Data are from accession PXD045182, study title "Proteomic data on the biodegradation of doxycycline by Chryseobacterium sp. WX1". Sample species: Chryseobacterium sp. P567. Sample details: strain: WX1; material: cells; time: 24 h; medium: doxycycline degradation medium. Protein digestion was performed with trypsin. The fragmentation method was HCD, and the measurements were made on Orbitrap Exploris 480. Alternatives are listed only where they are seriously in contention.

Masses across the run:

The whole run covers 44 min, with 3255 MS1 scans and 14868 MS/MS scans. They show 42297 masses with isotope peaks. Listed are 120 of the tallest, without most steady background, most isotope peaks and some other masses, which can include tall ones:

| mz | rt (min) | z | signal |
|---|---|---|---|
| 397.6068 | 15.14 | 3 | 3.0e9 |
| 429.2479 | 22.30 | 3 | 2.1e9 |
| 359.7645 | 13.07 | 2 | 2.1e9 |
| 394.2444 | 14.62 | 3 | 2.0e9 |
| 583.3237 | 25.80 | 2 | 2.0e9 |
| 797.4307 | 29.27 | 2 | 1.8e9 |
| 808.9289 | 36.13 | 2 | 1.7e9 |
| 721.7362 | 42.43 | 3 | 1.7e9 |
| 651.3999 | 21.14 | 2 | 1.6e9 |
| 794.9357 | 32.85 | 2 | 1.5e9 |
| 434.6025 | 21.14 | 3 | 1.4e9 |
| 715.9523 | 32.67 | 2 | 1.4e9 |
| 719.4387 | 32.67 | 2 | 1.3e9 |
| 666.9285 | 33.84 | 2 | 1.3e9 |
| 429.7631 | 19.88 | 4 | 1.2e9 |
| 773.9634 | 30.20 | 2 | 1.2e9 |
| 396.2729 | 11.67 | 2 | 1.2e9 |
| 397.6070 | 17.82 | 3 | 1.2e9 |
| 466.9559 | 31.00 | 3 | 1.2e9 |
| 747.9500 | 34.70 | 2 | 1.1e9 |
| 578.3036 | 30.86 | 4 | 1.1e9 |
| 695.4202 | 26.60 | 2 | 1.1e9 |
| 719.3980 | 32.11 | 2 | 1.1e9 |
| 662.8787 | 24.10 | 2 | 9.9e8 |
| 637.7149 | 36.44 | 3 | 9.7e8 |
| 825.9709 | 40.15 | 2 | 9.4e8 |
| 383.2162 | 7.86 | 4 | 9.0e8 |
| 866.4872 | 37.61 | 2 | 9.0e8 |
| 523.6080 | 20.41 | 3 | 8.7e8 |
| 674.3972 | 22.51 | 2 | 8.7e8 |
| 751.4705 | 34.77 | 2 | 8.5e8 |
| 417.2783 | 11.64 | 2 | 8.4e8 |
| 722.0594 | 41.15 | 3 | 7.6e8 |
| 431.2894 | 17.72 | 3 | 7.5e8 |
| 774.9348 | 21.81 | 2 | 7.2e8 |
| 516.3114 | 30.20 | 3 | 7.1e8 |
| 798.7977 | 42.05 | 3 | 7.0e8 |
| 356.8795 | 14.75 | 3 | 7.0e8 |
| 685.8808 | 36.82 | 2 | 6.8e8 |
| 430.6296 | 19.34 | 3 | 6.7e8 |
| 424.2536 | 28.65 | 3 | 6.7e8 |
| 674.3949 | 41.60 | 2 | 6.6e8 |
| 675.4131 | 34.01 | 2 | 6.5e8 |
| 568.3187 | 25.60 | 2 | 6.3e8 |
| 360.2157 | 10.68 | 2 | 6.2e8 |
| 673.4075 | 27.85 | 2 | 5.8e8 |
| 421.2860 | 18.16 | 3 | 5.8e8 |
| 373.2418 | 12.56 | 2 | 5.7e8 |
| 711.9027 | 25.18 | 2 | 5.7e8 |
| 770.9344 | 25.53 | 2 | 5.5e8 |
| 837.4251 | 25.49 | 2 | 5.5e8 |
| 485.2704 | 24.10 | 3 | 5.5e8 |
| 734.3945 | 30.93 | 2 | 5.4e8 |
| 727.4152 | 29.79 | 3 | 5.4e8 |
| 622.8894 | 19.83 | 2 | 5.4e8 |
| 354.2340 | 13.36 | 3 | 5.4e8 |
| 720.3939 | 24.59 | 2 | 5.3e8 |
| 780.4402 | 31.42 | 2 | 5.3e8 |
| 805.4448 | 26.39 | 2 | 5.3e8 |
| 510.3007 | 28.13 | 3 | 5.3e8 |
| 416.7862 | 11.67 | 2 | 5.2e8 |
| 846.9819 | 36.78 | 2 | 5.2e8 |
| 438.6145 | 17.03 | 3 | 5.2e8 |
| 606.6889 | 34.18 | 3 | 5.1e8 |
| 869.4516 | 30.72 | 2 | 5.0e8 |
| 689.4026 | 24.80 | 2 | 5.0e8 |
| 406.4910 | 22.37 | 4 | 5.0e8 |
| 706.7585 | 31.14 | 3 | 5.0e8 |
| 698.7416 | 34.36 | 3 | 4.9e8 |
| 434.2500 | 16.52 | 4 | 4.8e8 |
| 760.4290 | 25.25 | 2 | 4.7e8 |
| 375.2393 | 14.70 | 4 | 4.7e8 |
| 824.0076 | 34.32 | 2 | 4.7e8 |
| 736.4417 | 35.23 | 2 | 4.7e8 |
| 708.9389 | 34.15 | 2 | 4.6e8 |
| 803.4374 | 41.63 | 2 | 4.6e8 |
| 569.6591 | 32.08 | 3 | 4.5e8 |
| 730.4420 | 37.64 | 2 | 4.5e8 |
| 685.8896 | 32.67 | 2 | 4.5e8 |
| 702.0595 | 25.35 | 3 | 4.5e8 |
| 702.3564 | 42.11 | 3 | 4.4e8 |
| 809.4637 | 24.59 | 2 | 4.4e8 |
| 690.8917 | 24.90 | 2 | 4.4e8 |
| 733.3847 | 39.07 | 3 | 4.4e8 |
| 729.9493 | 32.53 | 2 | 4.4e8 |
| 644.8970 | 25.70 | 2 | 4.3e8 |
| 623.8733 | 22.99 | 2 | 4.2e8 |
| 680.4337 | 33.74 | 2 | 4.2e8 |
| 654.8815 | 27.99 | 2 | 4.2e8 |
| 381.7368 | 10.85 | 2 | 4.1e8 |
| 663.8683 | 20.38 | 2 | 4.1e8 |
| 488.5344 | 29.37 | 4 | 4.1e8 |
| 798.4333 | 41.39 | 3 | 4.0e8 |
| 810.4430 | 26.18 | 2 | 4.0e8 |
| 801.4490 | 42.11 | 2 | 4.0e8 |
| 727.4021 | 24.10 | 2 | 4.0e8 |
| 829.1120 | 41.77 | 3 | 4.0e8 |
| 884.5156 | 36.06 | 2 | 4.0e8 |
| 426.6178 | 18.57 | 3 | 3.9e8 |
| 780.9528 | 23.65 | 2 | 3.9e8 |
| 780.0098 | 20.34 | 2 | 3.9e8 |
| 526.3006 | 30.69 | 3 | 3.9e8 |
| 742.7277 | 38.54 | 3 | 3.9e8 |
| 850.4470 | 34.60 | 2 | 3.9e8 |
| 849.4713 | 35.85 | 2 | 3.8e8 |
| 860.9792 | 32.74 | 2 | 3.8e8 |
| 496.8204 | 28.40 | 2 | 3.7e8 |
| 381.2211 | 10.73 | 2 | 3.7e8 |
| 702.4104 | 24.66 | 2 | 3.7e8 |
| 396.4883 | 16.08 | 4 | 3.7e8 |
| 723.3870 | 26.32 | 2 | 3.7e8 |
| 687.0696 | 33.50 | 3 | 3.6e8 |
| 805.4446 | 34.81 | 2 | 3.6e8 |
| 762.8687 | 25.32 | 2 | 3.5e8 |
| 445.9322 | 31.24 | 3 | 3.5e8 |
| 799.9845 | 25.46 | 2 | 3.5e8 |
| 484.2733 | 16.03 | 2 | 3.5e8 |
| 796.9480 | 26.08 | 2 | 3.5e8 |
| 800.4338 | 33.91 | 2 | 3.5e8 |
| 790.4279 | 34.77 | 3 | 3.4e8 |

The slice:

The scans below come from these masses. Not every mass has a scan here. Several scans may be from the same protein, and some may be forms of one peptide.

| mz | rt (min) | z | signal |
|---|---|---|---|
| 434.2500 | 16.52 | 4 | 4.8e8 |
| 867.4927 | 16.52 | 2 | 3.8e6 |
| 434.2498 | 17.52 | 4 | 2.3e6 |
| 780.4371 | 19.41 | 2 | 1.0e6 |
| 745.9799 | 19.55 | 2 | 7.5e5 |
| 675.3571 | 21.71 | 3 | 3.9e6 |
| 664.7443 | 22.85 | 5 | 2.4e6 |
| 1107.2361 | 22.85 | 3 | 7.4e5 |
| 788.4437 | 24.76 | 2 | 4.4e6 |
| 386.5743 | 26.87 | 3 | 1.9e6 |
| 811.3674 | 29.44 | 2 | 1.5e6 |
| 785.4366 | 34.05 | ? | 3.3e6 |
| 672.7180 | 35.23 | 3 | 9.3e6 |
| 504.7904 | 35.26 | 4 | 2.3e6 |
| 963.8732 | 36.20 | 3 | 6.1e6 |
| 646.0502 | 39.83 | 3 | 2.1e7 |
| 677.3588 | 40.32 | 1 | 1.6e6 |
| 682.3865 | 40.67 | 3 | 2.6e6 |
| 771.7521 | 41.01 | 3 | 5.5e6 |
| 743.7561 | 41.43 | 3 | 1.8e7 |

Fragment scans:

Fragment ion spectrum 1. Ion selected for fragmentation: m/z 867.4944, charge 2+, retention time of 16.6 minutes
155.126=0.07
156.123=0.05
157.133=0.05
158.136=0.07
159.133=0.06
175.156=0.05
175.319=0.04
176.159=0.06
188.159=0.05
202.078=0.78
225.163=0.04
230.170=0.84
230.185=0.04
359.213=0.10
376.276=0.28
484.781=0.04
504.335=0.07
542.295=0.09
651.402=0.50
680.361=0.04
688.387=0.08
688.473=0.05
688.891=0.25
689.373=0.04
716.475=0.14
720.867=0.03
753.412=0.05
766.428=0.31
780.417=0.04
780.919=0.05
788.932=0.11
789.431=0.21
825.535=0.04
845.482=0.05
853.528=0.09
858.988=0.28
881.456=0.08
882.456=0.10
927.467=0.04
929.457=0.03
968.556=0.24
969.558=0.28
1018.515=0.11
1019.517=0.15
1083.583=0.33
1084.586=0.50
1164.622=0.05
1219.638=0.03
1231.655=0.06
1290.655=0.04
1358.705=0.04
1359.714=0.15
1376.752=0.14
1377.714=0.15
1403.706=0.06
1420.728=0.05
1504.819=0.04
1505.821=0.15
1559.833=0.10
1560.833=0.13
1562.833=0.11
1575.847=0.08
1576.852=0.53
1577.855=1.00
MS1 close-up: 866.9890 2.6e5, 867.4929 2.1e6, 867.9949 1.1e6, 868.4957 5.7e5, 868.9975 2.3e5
Rank 1: (tmt)-EK(tmt)HDDFQK(tmt)
Estimated confidence: 99%
Fragment assignments: 230.170 is whole tag, 359.213 is b1, 376.276 is y1, 484.781 is b4(2+), 504.335 is y2, 542.295 is b5(2+), 651.402 is y3, 688.387 is y7(2+), 688.473 is a2, 716.475 is b2, 766.428 is y4, 825.535 is a3, 853.528 is b3, 881.456 is y5, 968.556 is b4, 969.558 is b4 iso1, 1018.515 is y6, 1083.583 is b5, 1358.705 is b7

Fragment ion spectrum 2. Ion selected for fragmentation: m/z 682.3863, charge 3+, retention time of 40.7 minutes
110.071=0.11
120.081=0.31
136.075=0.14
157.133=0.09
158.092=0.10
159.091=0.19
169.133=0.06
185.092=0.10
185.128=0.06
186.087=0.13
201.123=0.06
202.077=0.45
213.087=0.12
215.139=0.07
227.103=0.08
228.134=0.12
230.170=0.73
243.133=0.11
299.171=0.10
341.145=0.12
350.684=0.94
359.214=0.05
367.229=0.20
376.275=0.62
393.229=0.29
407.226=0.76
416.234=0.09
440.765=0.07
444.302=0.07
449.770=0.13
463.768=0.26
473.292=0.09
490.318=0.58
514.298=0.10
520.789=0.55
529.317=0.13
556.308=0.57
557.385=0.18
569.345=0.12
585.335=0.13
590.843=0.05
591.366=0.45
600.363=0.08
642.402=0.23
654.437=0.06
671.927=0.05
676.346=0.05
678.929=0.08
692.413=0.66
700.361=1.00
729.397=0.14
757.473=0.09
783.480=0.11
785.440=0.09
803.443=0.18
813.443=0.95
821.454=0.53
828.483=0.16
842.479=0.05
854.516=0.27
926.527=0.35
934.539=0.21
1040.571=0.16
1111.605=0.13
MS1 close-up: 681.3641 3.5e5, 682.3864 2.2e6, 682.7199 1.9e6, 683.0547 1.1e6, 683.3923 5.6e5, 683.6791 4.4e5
Rank 1: (tmt)-HFADLINALETTNK(tmt)
Estimated confidence: 99%
Fragment assignments: 110.071 is H immonium, 120.081 is F immonium, 157.133 is internal AL-CO, 158.092 is internal NA-CO, 185.128 is internal AL, 186.087 is internal NA, 215.139 is internal LE-CO, 228.134 is internal IN, 230.170 is whole tag, 243.133 is internal LE, 299.171 is internal INA, 350.684 is b4(2+), 367.229 is b1, 376.275 is y1, 407.226 is b5(2+), 463.768 is b6(2+), 473.292 is y2-NH3, 490.318 is y2, 514.298 is b2, 520.789 is b7(2+), 556.308 is b8(2+), 585.335 is b3, 591.366 is y3, 692.413 is y4, 700.361 is b4, 803.443 is y5-H2O, 813.443 is b5, 821.454 is y5, 926.527 is b6, 934.539 is y6, 1040.571 is b7, 1111.605 is b8

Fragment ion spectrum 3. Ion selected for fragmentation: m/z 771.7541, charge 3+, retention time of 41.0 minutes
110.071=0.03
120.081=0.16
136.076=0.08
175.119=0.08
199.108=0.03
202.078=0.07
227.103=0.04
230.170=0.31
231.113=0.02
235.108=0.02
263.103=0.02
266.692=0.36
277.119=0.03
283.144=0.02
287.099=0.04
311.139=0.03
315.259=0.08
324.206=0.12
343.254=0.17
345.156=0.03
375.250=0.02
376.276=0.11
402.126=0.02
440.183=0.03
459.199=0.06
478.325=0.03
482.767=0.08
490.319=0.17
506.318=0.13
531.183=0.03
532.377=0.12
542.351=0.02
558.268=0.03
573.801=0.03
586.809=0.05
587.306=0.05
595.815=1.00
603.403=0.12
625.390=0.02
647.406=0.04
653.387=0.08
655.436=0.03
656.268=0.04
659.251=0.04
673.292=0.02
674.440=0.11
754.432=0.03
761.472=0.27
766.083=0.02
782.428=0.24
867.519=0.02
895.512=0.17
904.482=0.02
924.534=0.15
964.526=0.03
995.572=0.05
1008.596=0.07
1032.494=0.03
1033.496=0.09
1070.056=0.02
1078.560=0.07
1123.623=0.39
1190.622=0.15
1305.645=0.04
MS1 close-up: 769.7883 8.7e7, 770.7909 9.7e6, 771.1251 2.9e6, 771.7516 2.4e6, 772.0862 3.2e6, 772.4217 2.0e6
Rank 1: (tmt)-LYFELIDPETTDDK(tmt)R
Estimated confidence: 99%
Fragment assignments: 120.081 is F immonium, 136.076 is Y immonium, 175.119 is y1, 199.108 is internal PE-CO, 227.103 is internal PE, 230.170 is whole tag, 266.692 is y2(2+), 277.119 is internal FE, 283.144 is internal YF-CO, 311.139 is internal YF, 315.259 is a1, 324.206 is y3(2+), 343.254 is b1, 440.183 is internal YFE, 478.325 is a2, 482.767 is y6(2+), 506.318 is b2, 532.377 is y2, 586.809 is y8-H2O(2+), 587.306 is y8-NH3(2+), 595.815 is y8(2+), 625.390 is a3, 647.406 is y3, 653.387 is b3, 659.251 is internal PETTDD, 754.432 is a4, 782.428 is b4, 867.519 is a5, 895.512 is b5, 964.526 is y6, 1008.596 is b6, 1123.623 is b7, 1190.622 is y8, 1305.645 is y9

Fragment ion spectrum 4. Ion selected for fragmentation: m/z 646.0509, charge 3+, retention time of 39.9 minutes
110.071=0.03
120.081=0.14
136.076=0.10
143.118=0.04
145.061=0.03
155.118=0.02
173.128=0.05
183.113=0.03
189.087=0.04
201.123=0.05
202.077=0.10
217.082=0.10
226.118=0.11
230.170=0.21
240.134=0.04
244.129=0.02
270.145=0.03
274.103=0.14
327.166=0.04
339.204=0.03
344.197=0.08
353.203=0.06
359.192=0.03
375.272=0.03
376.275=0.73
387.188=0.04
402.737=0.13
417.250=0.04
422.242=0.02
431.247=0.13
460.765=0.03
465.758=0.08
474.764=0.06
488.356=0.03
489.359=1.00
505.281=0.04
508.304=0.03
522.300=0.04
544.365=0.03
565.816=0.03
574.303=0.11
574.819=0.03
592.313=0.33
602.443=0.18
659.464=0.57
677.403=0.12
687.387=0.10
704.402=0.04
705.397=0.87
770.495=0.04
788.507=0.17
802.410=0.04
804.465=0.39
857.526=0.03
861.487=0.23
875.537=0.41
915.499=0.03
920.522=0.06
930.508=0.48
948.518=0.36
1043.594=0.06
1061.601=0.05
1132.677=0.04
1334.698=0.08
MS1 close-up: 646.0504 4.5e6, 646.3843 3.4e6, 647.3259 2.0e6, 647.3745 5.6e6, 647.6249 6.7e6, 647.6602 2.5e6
Rank 1: (tmt)-SSTSIVGSISEGILK(tmt)
Estimated confidence: 99%
Fragment assignments: 145.061 is internal GS, 173.128 is internal SI-CO, 183.113 is internal SI-H2O, 189.087 is internal ST, 201.123 is internal SI, 217.082 is internal SE, 226.118 is internal VGS-H2O, 230.170 is whole tag, 244.129 is internal VGS, 274.103 is internal SEG, 376.275 is y1, 387.188 is internal ISEG, 489.359 is y2, 505.281 is b3, 574.303 is b4-H2O, 592.313 is b4, 602.443 is y3, 659.464 is y4, 677.403 is a5, 687.387 is b5-H2O, 705.397 is b5, 770.495 is y5-H2O, 788.507 is y5, 804.465 is b6, 857.526 is y6-H2O, 861.487 is b7, 875.537 is y6, 920.522 is a8, 930.508 is b8-H2O, 948.518 is b8, 1043.594 is b9-H2O, 1061.601 is b9, 1132.677 is y9, 1334.698 is b12

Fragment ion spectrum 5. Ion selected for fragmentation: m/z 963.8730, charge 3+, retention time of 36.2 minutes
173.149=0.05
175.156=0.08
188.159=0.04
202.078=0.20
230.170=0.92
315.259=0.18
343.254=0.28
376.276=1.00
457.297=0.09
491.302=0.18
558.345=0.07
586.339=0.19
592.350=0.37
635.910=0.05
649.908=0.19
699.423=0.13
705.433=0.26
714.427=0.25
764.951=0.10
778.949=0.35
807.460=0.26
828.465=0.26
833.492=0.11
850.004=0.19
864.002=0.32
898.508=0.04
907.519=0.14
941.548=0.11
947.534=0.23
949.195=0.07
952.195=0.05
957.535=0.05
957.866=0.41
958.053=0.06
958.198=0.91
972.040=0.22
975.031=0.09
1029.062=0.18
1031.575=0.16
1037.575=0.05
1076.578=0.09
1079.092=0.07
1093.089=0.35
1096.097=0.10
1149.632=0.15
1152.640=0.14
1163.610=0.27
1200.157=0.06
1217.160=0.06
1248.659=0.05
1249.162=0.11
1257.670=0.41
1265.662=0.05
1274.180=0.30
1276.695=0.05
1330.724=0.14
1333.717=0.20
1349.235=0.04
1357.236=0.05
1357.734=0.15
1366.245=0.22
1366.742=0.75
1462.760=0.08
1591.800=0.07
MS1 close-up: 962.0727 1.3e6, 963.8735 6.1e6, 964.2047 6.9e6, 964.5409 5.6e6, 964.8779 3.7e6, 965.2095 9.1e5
Rank 1: (tmt)-INELELK(tmt)EEGLSENQLTDK(tmt)
Estimated confidence: 99%
Fragment assignments: 230.170 is whole tag, 315.259 is a1, 343.254 is b1, 376.276 is y1, 457.297 is b2, 491.302 is y2, 558.345 is a3, 586.339 is b3, 592.350 is y3, 649.908 is b7(2+), 699.423 is b4, 705.433 is y4, 714.427 is b8(2+), 778.949 is b9(2+), 807.460 is b10(2+), 828.465 is b5, 833.492 is y5, 864.002 is b11(2+), 898.508 is b12-H2O(2+), 907.519 is b12(2+), 941.548 is b6, 947.534 is y6, 957.866 is parent-H2O(3+), 958.198 is parent-NH3(3+), 972.040 is b13(2+), 975.031 is y13(2+), 1029.062 is b14(2+), 1031.575 is y14(2+), 1076.578 is y7, 1093.089 is b15(2+), 1096.097 is y15(2+), 1149.632 is b16(2+), 1152.640 is y16(2+), 1163.610 is y8, 1200.157 is b17(2+), 1217.160 is y17(2+), 1248.659 is b18-H2O(2+), 1249.162 is b18-NH3(2+), 1257.670 is b18(2+), 1265.662 is y18-NH3(2+), 1274.180 is y18(2+), 1276.695 is y9, 1333.717 is y10, 1462.760 is y11, 1591.800 is y12

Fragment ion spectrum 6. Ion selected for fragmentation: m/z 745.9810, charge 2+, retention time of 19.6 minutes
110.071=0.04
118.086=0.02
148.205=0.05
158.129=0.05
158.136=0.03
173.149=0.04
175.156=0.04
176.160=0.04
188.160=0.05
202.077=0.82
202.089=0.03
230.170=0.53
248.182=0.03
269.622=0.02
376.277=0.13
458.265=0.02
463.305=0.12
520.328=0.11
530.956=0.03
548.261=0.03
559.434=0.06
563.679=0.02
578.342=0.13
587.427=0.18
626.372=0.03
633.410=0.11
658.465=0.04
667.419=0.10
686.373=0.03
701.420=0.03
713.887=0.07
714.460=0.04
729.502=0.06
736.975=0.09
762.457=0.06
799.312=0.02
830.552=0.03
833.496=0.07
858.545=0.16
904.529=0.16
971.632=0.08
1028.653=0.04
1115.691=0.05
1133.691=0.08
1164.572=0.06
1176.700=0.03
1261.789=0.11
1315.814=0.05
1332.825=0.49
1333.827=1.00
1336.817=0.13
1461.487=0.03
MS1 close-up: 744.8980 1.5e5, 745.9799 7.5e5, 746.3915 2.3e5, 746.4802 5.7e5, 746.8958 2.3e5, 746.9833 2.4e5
Rank 1: (tmt)-K(tmt)AAELGSK(tmt)
Estimated confidence: 99%
Fragment assignments: 230.170 is whole tag, 376.277 is y1, 463.305 is y2, 520.328 is y3, 559.434 is a1, 587.427 is b1, 633.410 is y4, 658.465 is b2, 729.502 is b3, 736.975 is parent-H2O(2+), 762.457 is y5, 830.552 is a4, 833.496 is y6, 858.545 is b4, 904.529 is y7, 971.632 is b5, 1028.653 is b6, 1115.691 is b7

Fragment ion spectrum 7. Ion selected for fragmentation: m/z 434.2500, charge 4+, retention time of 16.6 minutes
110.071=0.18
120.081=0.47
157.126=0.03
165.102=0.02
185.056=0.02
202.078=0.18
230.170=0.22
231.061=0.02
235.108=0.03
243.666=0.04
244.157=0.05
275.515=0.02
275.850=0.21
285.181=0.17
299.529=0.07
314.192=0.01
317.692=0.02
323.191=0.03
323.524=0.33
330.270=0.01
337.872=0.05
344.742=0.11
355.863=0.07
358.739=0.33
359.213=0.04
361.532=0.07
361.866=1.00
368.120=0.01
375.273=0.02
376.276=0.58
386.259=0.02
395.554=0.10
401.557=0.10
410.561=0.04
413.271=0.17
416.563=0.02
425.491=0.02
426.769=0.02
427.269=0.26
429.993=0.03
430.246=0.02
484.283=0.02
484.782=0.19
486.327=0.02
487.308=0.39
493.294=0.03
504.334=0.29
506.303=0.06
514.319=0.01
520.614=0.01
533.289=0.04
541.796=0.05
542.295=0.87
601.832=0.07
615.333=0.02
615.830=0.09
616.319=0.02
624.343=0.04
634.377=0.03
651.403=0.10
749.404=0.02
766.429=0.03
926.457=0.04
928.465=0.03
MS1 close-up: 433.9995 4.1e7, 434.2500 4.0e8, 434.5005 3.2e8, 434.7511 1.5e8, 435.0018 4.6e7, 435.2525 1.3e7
The same neutral mass as scan 1, at another charge and at about the same time. Shared peaks include scan 1's b1, b4(2+), b5(2+), y1, y2, y3 and y4.
Rank 1: (tmt)-EK(tmt)HDDFQK(tmt)
Estimated confidence: 99%
Fragment assignments: 110.071 is H immonium, 120.081 is F immonium, 230.170 is whole tag, 231.061 is internal DD, 244.157 is y2-NH3(2+), 285.181 is b3(3+), 317.692 is y3-NH3(2+), 323.524 is b4(3+), 358.739 is b2(2+), 359.213 is b1, 361.866 is b5(3+), 368.120 is internal HDD, 376.276 is y1, 427.269 is b3(2+), 429.993 is parent-NH3(4+), 430.246 is parent-NH3(4+) iso1, 484.782 is b4(2+), 486.327 is y2-H2O, 487.308 is y2-NH3, 504.334 is y2, 533.289 is b5-H2O(2+), 542.295 is b5(2+), 615.830 is b6(2+), 634.377 is y3-NH3, 651.403 is y3, 749.404 is y4-NH3, 766.429 is y4

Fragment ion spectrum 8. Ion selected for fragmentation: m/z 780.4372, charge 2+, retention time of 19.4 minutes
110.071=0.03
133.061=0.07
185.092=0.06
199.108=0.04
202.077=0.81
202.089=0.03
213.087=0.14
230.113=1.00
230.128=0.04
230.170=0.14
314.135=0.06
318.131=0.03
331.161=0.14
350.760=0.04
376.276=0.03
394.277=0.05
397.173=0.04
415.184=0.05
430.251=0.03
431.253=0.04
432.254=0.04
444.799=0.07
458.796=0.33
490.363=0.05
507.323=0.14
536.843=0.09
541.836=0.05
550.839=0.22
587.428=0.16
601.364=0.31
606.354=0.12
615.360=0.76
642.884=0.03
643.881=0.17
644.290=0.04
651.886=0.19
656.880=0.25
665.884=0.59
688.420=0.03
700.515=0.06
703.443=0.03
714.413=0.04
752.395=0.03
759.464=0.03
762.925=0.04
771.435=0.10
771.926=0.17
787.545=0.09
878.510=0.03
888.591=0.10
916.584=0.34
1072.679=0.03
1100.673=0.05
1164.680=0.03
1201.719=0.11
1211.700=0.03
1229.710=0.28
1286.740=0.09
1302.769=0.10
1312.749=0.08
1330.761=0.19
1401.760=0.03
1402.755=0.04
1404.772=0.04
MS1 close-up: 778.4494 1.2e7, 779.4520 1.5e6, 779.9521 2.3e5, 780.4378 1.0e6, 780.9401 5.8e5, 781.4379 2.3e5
Rank 1: (tmt)-K(tmt)LSEPSETPN
Estimated confidence: 99%
Fragment assignments: 133.061 is y1, 185.092 is internal PS, 199.108 is internal TP, 213.087 is y2-NH3, 230.113 is y2, 230.170 is whole tag, 314.135 is y3-NH3, 318.131 is internal SET, 331.161 is y3, 415.184 is internal PSET, 507.323 is b5(2+), 541.836 is b6-H2O(2+), 550.839 is b6(2+), 587.428 is b1, 606.354 is b7-H2O(2+), 615.360 is b7(2+), 644.290 is y6, 656.880 is b8-H2O(2+), 665.884 is b8(2+), 700.515 is b2, 714.413 is b9(2+), 771.435 is parent-H2O(2+), 771.926 is parent-NH3(2+), 787.545 is b3, 888.591 is a4, 916.584 is b4, 1072.679 is a6, 1100.673 is b6, 1201.719 is a7, 1211.700 is b7-H2O, 1229.710 is b7, 1302.769 is a8, 1312.749 is b8-H2O, 1330.761 is b8

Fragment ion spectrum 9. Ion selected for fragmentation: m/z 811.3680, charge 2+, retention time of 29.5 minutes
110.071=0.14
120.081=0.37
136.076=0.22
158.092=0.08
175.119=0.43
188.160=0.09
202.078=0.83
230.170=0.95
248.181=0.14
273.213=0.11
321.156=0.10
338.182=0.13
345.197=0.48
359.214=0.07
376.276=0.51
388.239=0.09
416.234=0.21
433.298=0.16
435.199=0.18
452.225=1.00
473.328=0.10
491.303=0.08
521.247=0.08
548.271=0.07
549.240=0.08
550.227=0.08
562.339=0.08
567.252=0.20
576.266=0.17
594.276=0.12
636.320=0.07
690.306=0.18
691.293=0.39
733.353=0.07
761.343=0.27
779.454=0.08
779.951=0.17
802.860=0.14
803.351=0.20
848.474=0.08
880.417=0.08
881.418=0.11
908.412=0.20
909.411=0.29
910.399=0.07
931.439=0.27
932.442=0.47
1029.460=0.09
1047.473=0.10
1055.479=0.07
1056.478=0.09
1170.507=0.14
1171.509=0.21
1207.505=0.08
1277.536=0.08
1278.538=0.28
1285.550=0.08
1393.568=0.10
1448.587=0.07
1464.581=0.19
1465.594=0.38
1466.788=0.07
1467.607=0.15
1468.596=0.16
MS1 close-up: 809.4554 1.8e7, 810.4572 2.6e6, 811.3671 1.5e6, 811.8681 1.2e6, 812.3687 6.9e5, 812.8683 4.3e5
Rank 1: (tmt)-DAC(cam)NAFFN(deam)NYR
Estimated confidence: 99%
Fragment assignments: 120.081 is F immonium, 136.076 is Y immonium, 158.092 is y1-NH3, 175.119 is y1, 230.170 is whole tag, 321.156 is y2-NH3, 338.182 is y2, 345.197 is b1, 388.239 is a2, 416.234 is b2, 435.199 is y3-NH3, 452.225 is y3, 548.271 is a3, 549.240 is y4-H2O, 550.227 is y4-NH3, 567.252 is y4, 576.266 is b3, 690.306 is b4, 733.353 is a5, 761.343 is b5, 802.860 is parent-NH3(2+), 880.417 is a6, 908.412 is b6, 1055.479 is b7, 1056.478 is b7 iso1, 1170.507 is b8, 1171.509 is b8 iso1, 1277.536 is y10

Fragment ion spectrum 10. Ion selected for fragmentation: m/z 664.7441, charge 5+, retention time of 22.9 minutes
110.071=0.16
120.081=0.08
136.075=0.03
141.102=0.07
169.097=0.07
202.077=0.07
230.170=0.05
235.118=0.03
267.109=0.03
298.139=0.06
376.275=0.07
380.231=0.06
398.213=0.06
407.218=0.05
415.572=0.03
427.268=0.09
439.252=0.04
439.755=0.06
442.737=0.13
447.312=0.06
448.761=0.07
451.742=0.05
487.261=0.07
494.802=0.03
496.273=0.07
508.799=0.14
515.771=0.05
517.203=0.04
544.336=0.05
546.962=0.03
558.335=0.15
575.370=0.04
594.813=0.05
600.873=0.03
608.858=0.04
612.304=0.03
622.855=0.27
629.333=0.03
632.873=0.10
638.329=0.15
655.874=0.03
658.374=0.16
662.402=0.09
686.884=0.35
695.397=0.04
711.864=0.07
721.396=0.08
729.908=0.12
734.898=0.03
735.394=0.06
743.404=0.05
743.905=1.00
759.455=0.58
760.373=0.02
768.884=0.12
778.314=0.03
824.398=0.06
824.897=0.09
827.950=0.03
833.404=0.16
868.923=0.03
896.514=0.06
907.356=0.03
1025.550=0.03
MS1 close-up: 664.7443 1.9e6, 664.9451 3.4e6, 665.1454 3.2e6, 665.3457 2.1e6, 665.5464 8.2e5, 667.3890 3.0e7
Rank 1: (tmt)-K(tmt)HEYVEAGNPAENFSYEHPSQAK(tmt)
Estimated confidence: 99%
Fragment assignments: 110.071 is H immonium, 120.081 is F immonium, 136.075 is Y immonium, 141.102 is internal PA-CO, 169.097 is internal PA, 230.170 is whole tag, 235.118 is internal HP, 267.109 is internal HE, 298.139 is internal PAE, 376.275 is y1, 380.231 is y5(2+), 415.572 is b6(3+), 427.268 is b3(2+), 439.252 is b7(3+), 439.755 is y6-H2O(2+), 447.312 is y2, 448.761 is y6(2+), 496.273 is b9(3+), 508.799 is b4(2+), 517.203 is internal SYEH, 558.335 is b5(2+), 575.370 is y3, 594.813 is y8(2+), 622.855 is b6(2+), 638.329 is y9(2+), 658.374 is b7(2+), 662.402 is y4, 686.884 is b8(2+), 711.864 is y10(2+), 734.898 is b9-H2O(2+), 735.394 is b9-NH3(2+), 743.905 is b9(2+), 759.455 is y5, 760.373 is y11-NH3(2+), 768.884 is y11(2+), 824.398 is y12-H2O(2+), 824.897 is y12-NH3(2+), 827.950 is b11(2+), 833.404 is y12(2+), 868.923 is y13(2+), 896.514 is y6, 1025.550 is y7

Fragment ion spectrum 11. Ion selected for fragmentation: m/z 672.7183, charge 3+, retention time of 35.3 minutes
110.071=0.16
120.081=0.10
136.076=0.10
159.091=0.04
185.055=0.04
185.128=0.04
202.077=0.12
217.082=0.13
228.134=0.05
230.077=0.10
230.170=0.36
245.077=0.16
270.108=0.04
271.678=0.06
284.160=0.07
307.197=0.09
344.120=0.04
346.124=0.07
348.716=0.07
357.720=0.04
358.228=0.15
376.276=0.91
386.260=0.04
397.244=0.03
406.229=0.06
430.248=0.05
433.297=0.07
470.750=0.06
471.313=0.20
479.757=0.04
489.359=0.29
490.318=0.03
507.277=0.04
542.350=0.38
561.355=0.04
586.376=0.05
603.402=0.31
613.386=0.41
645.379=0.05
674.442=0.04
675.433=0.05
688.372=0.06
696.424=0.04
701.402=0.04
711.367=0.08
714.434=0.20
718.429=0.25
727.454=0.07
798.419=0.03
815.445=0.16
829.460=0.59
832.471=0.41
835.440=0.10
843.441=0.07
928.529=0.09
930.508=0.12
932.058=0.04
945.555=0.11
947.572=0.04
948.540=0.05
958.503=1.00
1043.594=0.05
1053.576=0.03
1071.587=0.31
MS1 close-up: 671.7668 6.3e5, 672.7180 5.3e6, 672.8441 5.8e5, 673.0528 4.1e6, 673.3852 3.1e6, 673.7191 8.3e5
Rank 1: (tmt)-QLAATDELLNDNIK(tmt)
Estimated confidence: 99%
Fragment assignments: 185.128 is internal LA, 217.082 is internal TD, 228.134 is internal LN, 230.077 is internal ND, 230.170 is whole tag, 245.077 is internal DE, 344.120 is internal NDN, 346.124 is internal TDE, 358.228 is b1, 376.276 is y1, 471.313 is b2, 489.359 is y2, 542.350 is b3, 586.376 is y3-NH3, 603.402 is y3, 613.386 is b4, 696.424 is b5-H2O, 701.402 is y4-NH3, 714.434 is b5, 718.429 is y4, 815.445 is y5-NH3, 829.460 is b6, 832.471 is y5, 928.529 is y6-NH3, 930.508 is a7, 945.555 is y6, 958.503 is b7, 1043.594 is a8, 1053.576 is b8-H2O, 1071.587 is b8

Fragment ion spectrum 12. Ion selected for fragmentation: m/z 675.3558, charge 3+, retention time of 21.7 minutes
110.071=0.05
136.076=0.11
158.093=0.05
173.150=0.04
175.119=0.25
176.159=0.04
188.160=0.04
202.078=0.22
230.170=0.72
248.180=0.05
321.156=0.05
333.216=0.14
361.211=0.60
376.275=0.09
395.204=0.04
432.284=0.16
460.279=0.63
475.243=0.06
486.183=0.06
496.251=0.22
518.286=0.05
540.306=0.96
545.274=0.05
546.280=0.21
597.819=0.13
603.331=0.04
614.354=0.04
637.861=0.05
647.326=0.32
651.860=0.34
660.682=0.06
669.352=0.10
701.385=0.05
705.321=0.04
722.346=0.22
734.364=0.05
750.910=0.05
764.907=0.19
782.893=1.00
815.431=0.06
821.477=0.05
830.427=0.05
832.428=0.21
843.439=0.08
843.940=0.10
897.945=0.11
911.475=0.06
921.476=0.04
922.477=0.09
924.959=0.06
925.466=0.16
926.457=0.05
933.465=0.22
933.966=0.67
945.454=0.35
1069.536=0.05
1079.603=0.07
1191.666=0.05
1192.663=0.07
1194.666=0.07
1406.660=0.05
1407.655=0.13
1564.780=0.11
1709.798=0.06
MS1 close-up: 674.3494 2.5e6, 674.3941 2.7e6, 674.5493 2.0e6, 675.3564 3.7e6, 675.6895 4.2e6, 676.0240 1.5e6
Rank 1: (tmt)-MVPGSEDK(tmt)PETGYR
Estimated confidence: 99%
Fragment assignments: 136.076 is Y immonium, 158.093 is y1-NH3, 175.119 is y1, 230.170 is whole tag, 321.156 is y2-NH3, 333.216 is a1, 361.211 is b1, 395.204 is y3, 432.284 is a2, 460.279 is b2, 486.183 is internal PGSED, 496.251 is y4, 540.306 is y7(2+), 597.819 is y8(2+), 614.354 is b4, 651.860 is b8(2+), 669.352 is parent-H2O(3+), 701.385 is b5, 705.321 is y6-NH3, 722.346 is y6, 734.364 is y11(2+), 764.907 is b10(2+), 782.893 is y12(2+), 815.431 is b11(2+), 830.427 is b6, 832.428 is y13(2+), 843.439 is internal PGSEDK(tmt), 843.940 is b12(2+), 925.466 is b13(2+), 945.454 is b7, 1079.603 is y7, 1564.780 is y12

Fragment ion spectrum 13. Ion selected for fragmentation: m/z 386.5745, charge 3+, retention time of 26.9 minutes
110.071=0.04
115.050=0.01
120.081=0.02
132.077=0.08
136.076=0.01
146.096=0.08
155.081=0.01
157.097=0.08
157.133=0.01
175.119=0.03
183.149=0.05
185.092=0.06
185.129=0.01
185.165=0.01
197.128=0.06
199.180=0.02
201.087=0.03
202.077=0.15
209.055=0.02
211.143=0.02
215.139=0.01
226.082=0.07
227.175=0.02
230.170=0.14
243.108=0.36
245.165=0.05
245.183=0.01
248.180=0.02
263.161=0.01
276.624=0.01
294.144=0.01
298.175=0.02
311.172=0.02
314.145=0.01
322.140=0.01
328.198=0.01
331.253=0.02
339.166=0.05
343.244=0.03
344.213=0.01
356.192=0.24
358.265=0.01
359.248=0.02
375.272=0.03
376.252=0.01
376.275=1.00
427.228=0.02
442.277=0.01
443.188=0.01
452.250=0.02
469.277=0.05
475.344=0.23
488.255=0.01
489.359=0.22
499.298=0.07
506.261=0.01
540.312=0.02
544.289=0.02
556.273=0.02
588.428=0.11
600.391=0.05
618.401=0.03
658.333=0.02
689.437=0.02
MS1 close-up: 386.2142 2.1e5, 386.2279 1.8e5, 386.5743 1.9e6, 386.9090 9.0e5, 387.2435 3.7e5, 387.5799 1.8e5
Rank 1: NQIIAEIK(tmt)
Estimated confidence: 70%
Other contenders: NQLLAEIK(tmt) (prob. 30%)
I/L variants: identical fragment masses.
Fragment assignments (best match): 157.133 is internal IA-CO, 185.129 is internal IA, 199.180 is internal II-CO, 201.087 is internal AE, 226.082 is b2-NH3, 227.175 is internal II, 230.170 is whole tag, 243.108 is b2, 245.183 is y2(2+), 328.198 is a3, 339.166 is b3-NH3, 356.192 is b3, 358.265 is y1-H2O, 359.248 is y1-NH3, 376.275 is y1, 452.250 is b4-NH3, 469.277 is b4, 489.359 is y2, 540.312 is b5, 600.391 is y3-H2O, 618.401 is y3, 689.437 is y4

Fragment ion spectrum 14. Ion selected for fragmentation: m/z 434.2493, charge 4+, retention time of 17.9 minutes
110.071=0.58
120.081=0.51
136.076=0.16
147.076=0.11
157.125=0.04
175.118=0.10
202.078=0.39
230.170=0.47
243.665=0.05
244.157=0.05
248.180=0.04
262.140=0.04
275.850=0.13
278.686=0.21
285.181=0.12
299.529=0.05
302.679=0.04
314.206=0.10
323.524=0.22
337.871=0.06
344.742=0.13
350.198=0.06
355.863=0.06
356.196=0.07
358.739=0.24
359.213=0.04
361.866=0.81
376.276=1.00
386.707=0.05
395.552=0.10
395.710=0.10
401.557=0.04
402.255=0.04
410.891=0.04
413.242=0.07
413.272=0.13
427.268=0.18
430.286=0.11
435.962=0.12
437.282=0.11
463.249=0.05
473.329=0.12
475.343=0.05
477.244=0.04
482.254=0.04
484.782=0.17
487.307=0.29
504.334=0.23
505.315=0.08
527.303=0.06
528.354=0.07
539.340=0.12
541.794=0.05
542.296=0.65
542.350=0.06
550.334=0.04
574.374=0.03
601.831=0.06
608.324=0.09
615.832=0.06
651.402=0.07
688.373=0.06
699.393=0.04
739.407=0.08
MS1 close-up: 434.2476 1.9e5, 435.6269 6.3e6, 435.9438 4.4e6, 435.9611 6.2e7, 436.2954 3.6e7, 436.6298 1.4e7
Same precursor as scan 7. The peaks in common include that scan's b4(2+), b4(3+), b5(2+), b5(3+), b6(2+), y1, y2 and y3.
Rank 1: (tmt)-EK(tmt)HDDFQK(tmt)
Estimated confidence: 98%
Fragment assignments: 110.071 is H immonium, 120.081 is F immonium, 230.170 is whole tag, 244.157 is y2-NH3(2+), 285.181 is b3(3+), 323.524 is b4(3+), 358.739 is b2(2+), 359.213 is b1, 361.866 is b5(3+), 376.276 is y1, 410.891 is b6(3+), 427.268 is b3(2+), 484.782 is b4(2+), 487.307 is y2-NH3, 504.334 is y2, 542.296 is b5(2+), 615.832 is b6(2+), 651.402 is y3

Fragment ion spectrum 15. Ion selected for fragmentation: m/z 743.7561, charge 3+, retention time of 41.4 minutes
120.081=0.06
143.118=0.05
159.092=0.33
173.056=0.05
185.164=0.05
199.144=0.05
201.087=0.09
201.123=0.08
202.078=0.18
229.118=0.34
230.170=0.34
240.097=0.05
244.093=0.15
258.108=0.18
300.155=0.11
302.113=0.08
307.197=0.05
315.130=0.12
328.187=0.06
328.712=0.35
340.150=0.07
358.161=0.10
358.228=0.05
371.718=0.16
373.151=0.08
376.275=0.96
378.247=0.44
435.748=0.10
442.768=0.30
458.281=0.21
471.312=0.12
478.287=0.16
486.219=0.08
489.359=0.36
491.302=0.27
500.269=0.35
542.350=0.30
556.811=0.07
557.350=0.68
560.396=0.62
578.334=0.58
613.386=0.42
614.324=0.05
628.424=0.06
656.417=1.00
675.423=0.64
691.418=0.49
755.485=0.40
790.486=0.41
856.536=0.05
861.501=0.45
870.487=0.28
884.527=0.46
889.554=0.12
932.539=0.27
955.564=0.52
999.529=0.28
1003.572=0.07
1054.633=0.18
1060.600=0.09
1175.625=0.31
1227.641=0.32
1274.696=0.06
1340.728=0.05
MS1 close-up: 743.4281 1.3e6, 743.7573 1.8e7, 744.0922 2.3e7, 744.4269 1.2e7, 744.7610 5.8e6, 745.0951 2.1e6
Rank 1: (tmt)-QIAAEQELDLVVISDK(tmt)
Estimated confidence: 90%
Fragment assignments: 230.170 is whole tag, 328.187 is internal DLV, 340.150 is internal ELD-H2O, 358.161 is internal ELD, 358.228 is b1, 376.275 is y1, 471.312 is b2, 486.219 is internal QELD, 491.302 is y2, 542.350 is b3, 578.334 is y3, 613.386 is b4, 691.418 is y4, 790.486 is y5, 870.487 is b6, 889.554 is y6, 999.529 is b7, 1227.641 is b9, 1340.728 is b10

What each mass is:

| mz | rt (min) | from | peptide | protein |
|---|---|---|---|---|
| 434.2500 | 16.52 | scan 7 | (tmt)-EK(tmt)HDDFQK(tmt) | DUF349 domain-containing protein (A0A411DPI9) |
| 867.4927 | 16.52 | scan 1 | (tmt)-EK(tmt)HDDFQK(tmt) | DUF349 domain-containing protein (A0A411DPI9) |
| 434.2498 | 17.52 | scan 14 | (tmt)-EK(tmt)HDDFQK(tmt) | DUF349 domain-containing protein (A0A411DPI9) |
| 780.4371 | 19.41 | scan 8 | (tmt)-K(tmt)LSEPSETPN | DUF349 domain-containing protein (A0A411DPI9) |
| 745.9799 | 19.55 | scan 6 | (tmt)-K(tmt)AAELGSK(tmt) | TolC family protein (A0A411DJ35) |
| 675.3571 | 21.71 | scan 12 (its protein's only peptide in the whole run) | (tmt)-MVPGSEDK(tmt)PETGYR | Glycoside hydrolase family 92 protein (A0A411DRH7) (rests on one peptide) |
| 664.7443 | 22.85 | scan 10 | (tmt)-K(tmt)HEYVEAGNPAENFSYEHPSQAK(tmt) | DUF349 domain-containing protein (A0A411DPI9) |
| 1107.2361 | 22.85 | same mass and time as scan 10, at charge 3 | (tmt)-K(tmt)HEYVEAGNPAENFSYEHPSQAK(tmt) | DUF349 domain-containing protein (A0A411DPI9) |
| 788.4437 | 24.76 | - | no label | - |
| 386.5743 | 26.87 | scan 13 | NQIIAEIK(tmt) (I or L uncertain) | a variant or close relative of DUF349 domain-containing protein (A0A411DPI9) |
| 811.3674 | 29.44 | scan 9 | (tmt)-DAC(cam)NAFFN(deam)NYR | DUF349 domain-containing protein (A0A411DPI9) |
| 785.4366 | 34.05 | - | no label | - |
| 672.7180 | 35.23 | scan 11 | (tmt)-QLAATDELLNDNIK(tmt) | TolC family protein (A0A411DJ35) |
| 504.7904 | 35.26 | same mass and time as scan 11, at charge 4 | (tmt)-QLAATDELLNDNIK(tmt) | TolC family protein (A0A411DJ35) |
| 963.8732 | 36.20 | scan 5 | (tmt)-INELELK(tmt)EEGLSENQLTDK(tmt) | DUF349 domain-containing protein (A0A411DPI9) |
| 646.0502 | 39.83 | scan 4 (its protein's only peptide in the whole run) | (tmt)-SSTSIVGSISEGILK(tmt) | DeoR/GlpR transcriptional regulator (A0A411DNQ7) (rests on one peptide) |
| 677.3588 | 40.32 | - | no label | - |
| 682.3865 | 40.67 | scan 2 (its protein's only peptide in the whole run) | (tmt)-HFADLINALETTNK(tmt) | DNA ligase (ATP) (A0A0N0ZVJ5) (rests on one peptide) |
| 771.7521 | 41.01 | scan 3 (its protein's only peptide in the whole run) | (tmt)-LYFELIDPETTDDK(tmt)R | Deoxyuridine 5'-triphosphate nucleotidohydrolase (A0A411DHZ6) (rests on one peptide) |
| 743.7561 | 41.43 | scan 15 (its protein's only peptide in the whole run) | (tmt)-QIAAEQELDLVVISDK(tmt) | infC (rests on one peptide) |

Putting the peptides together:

- Scans 1, 5, 7, 8, 9, 10, 13 and 14: 6 peptides of DUF349 domain-containing protein (EU348_14245, A0A411DPI9, Chryseobacterium indologenes) or of its close relatives.
- Scans 6 and 11: 2 peptides of TolC family protein (EU348_03480, A0A411DJ35, Chryseobacterium indologenes). These scans cover residues 272-279 and 339-352 of its 438 residues.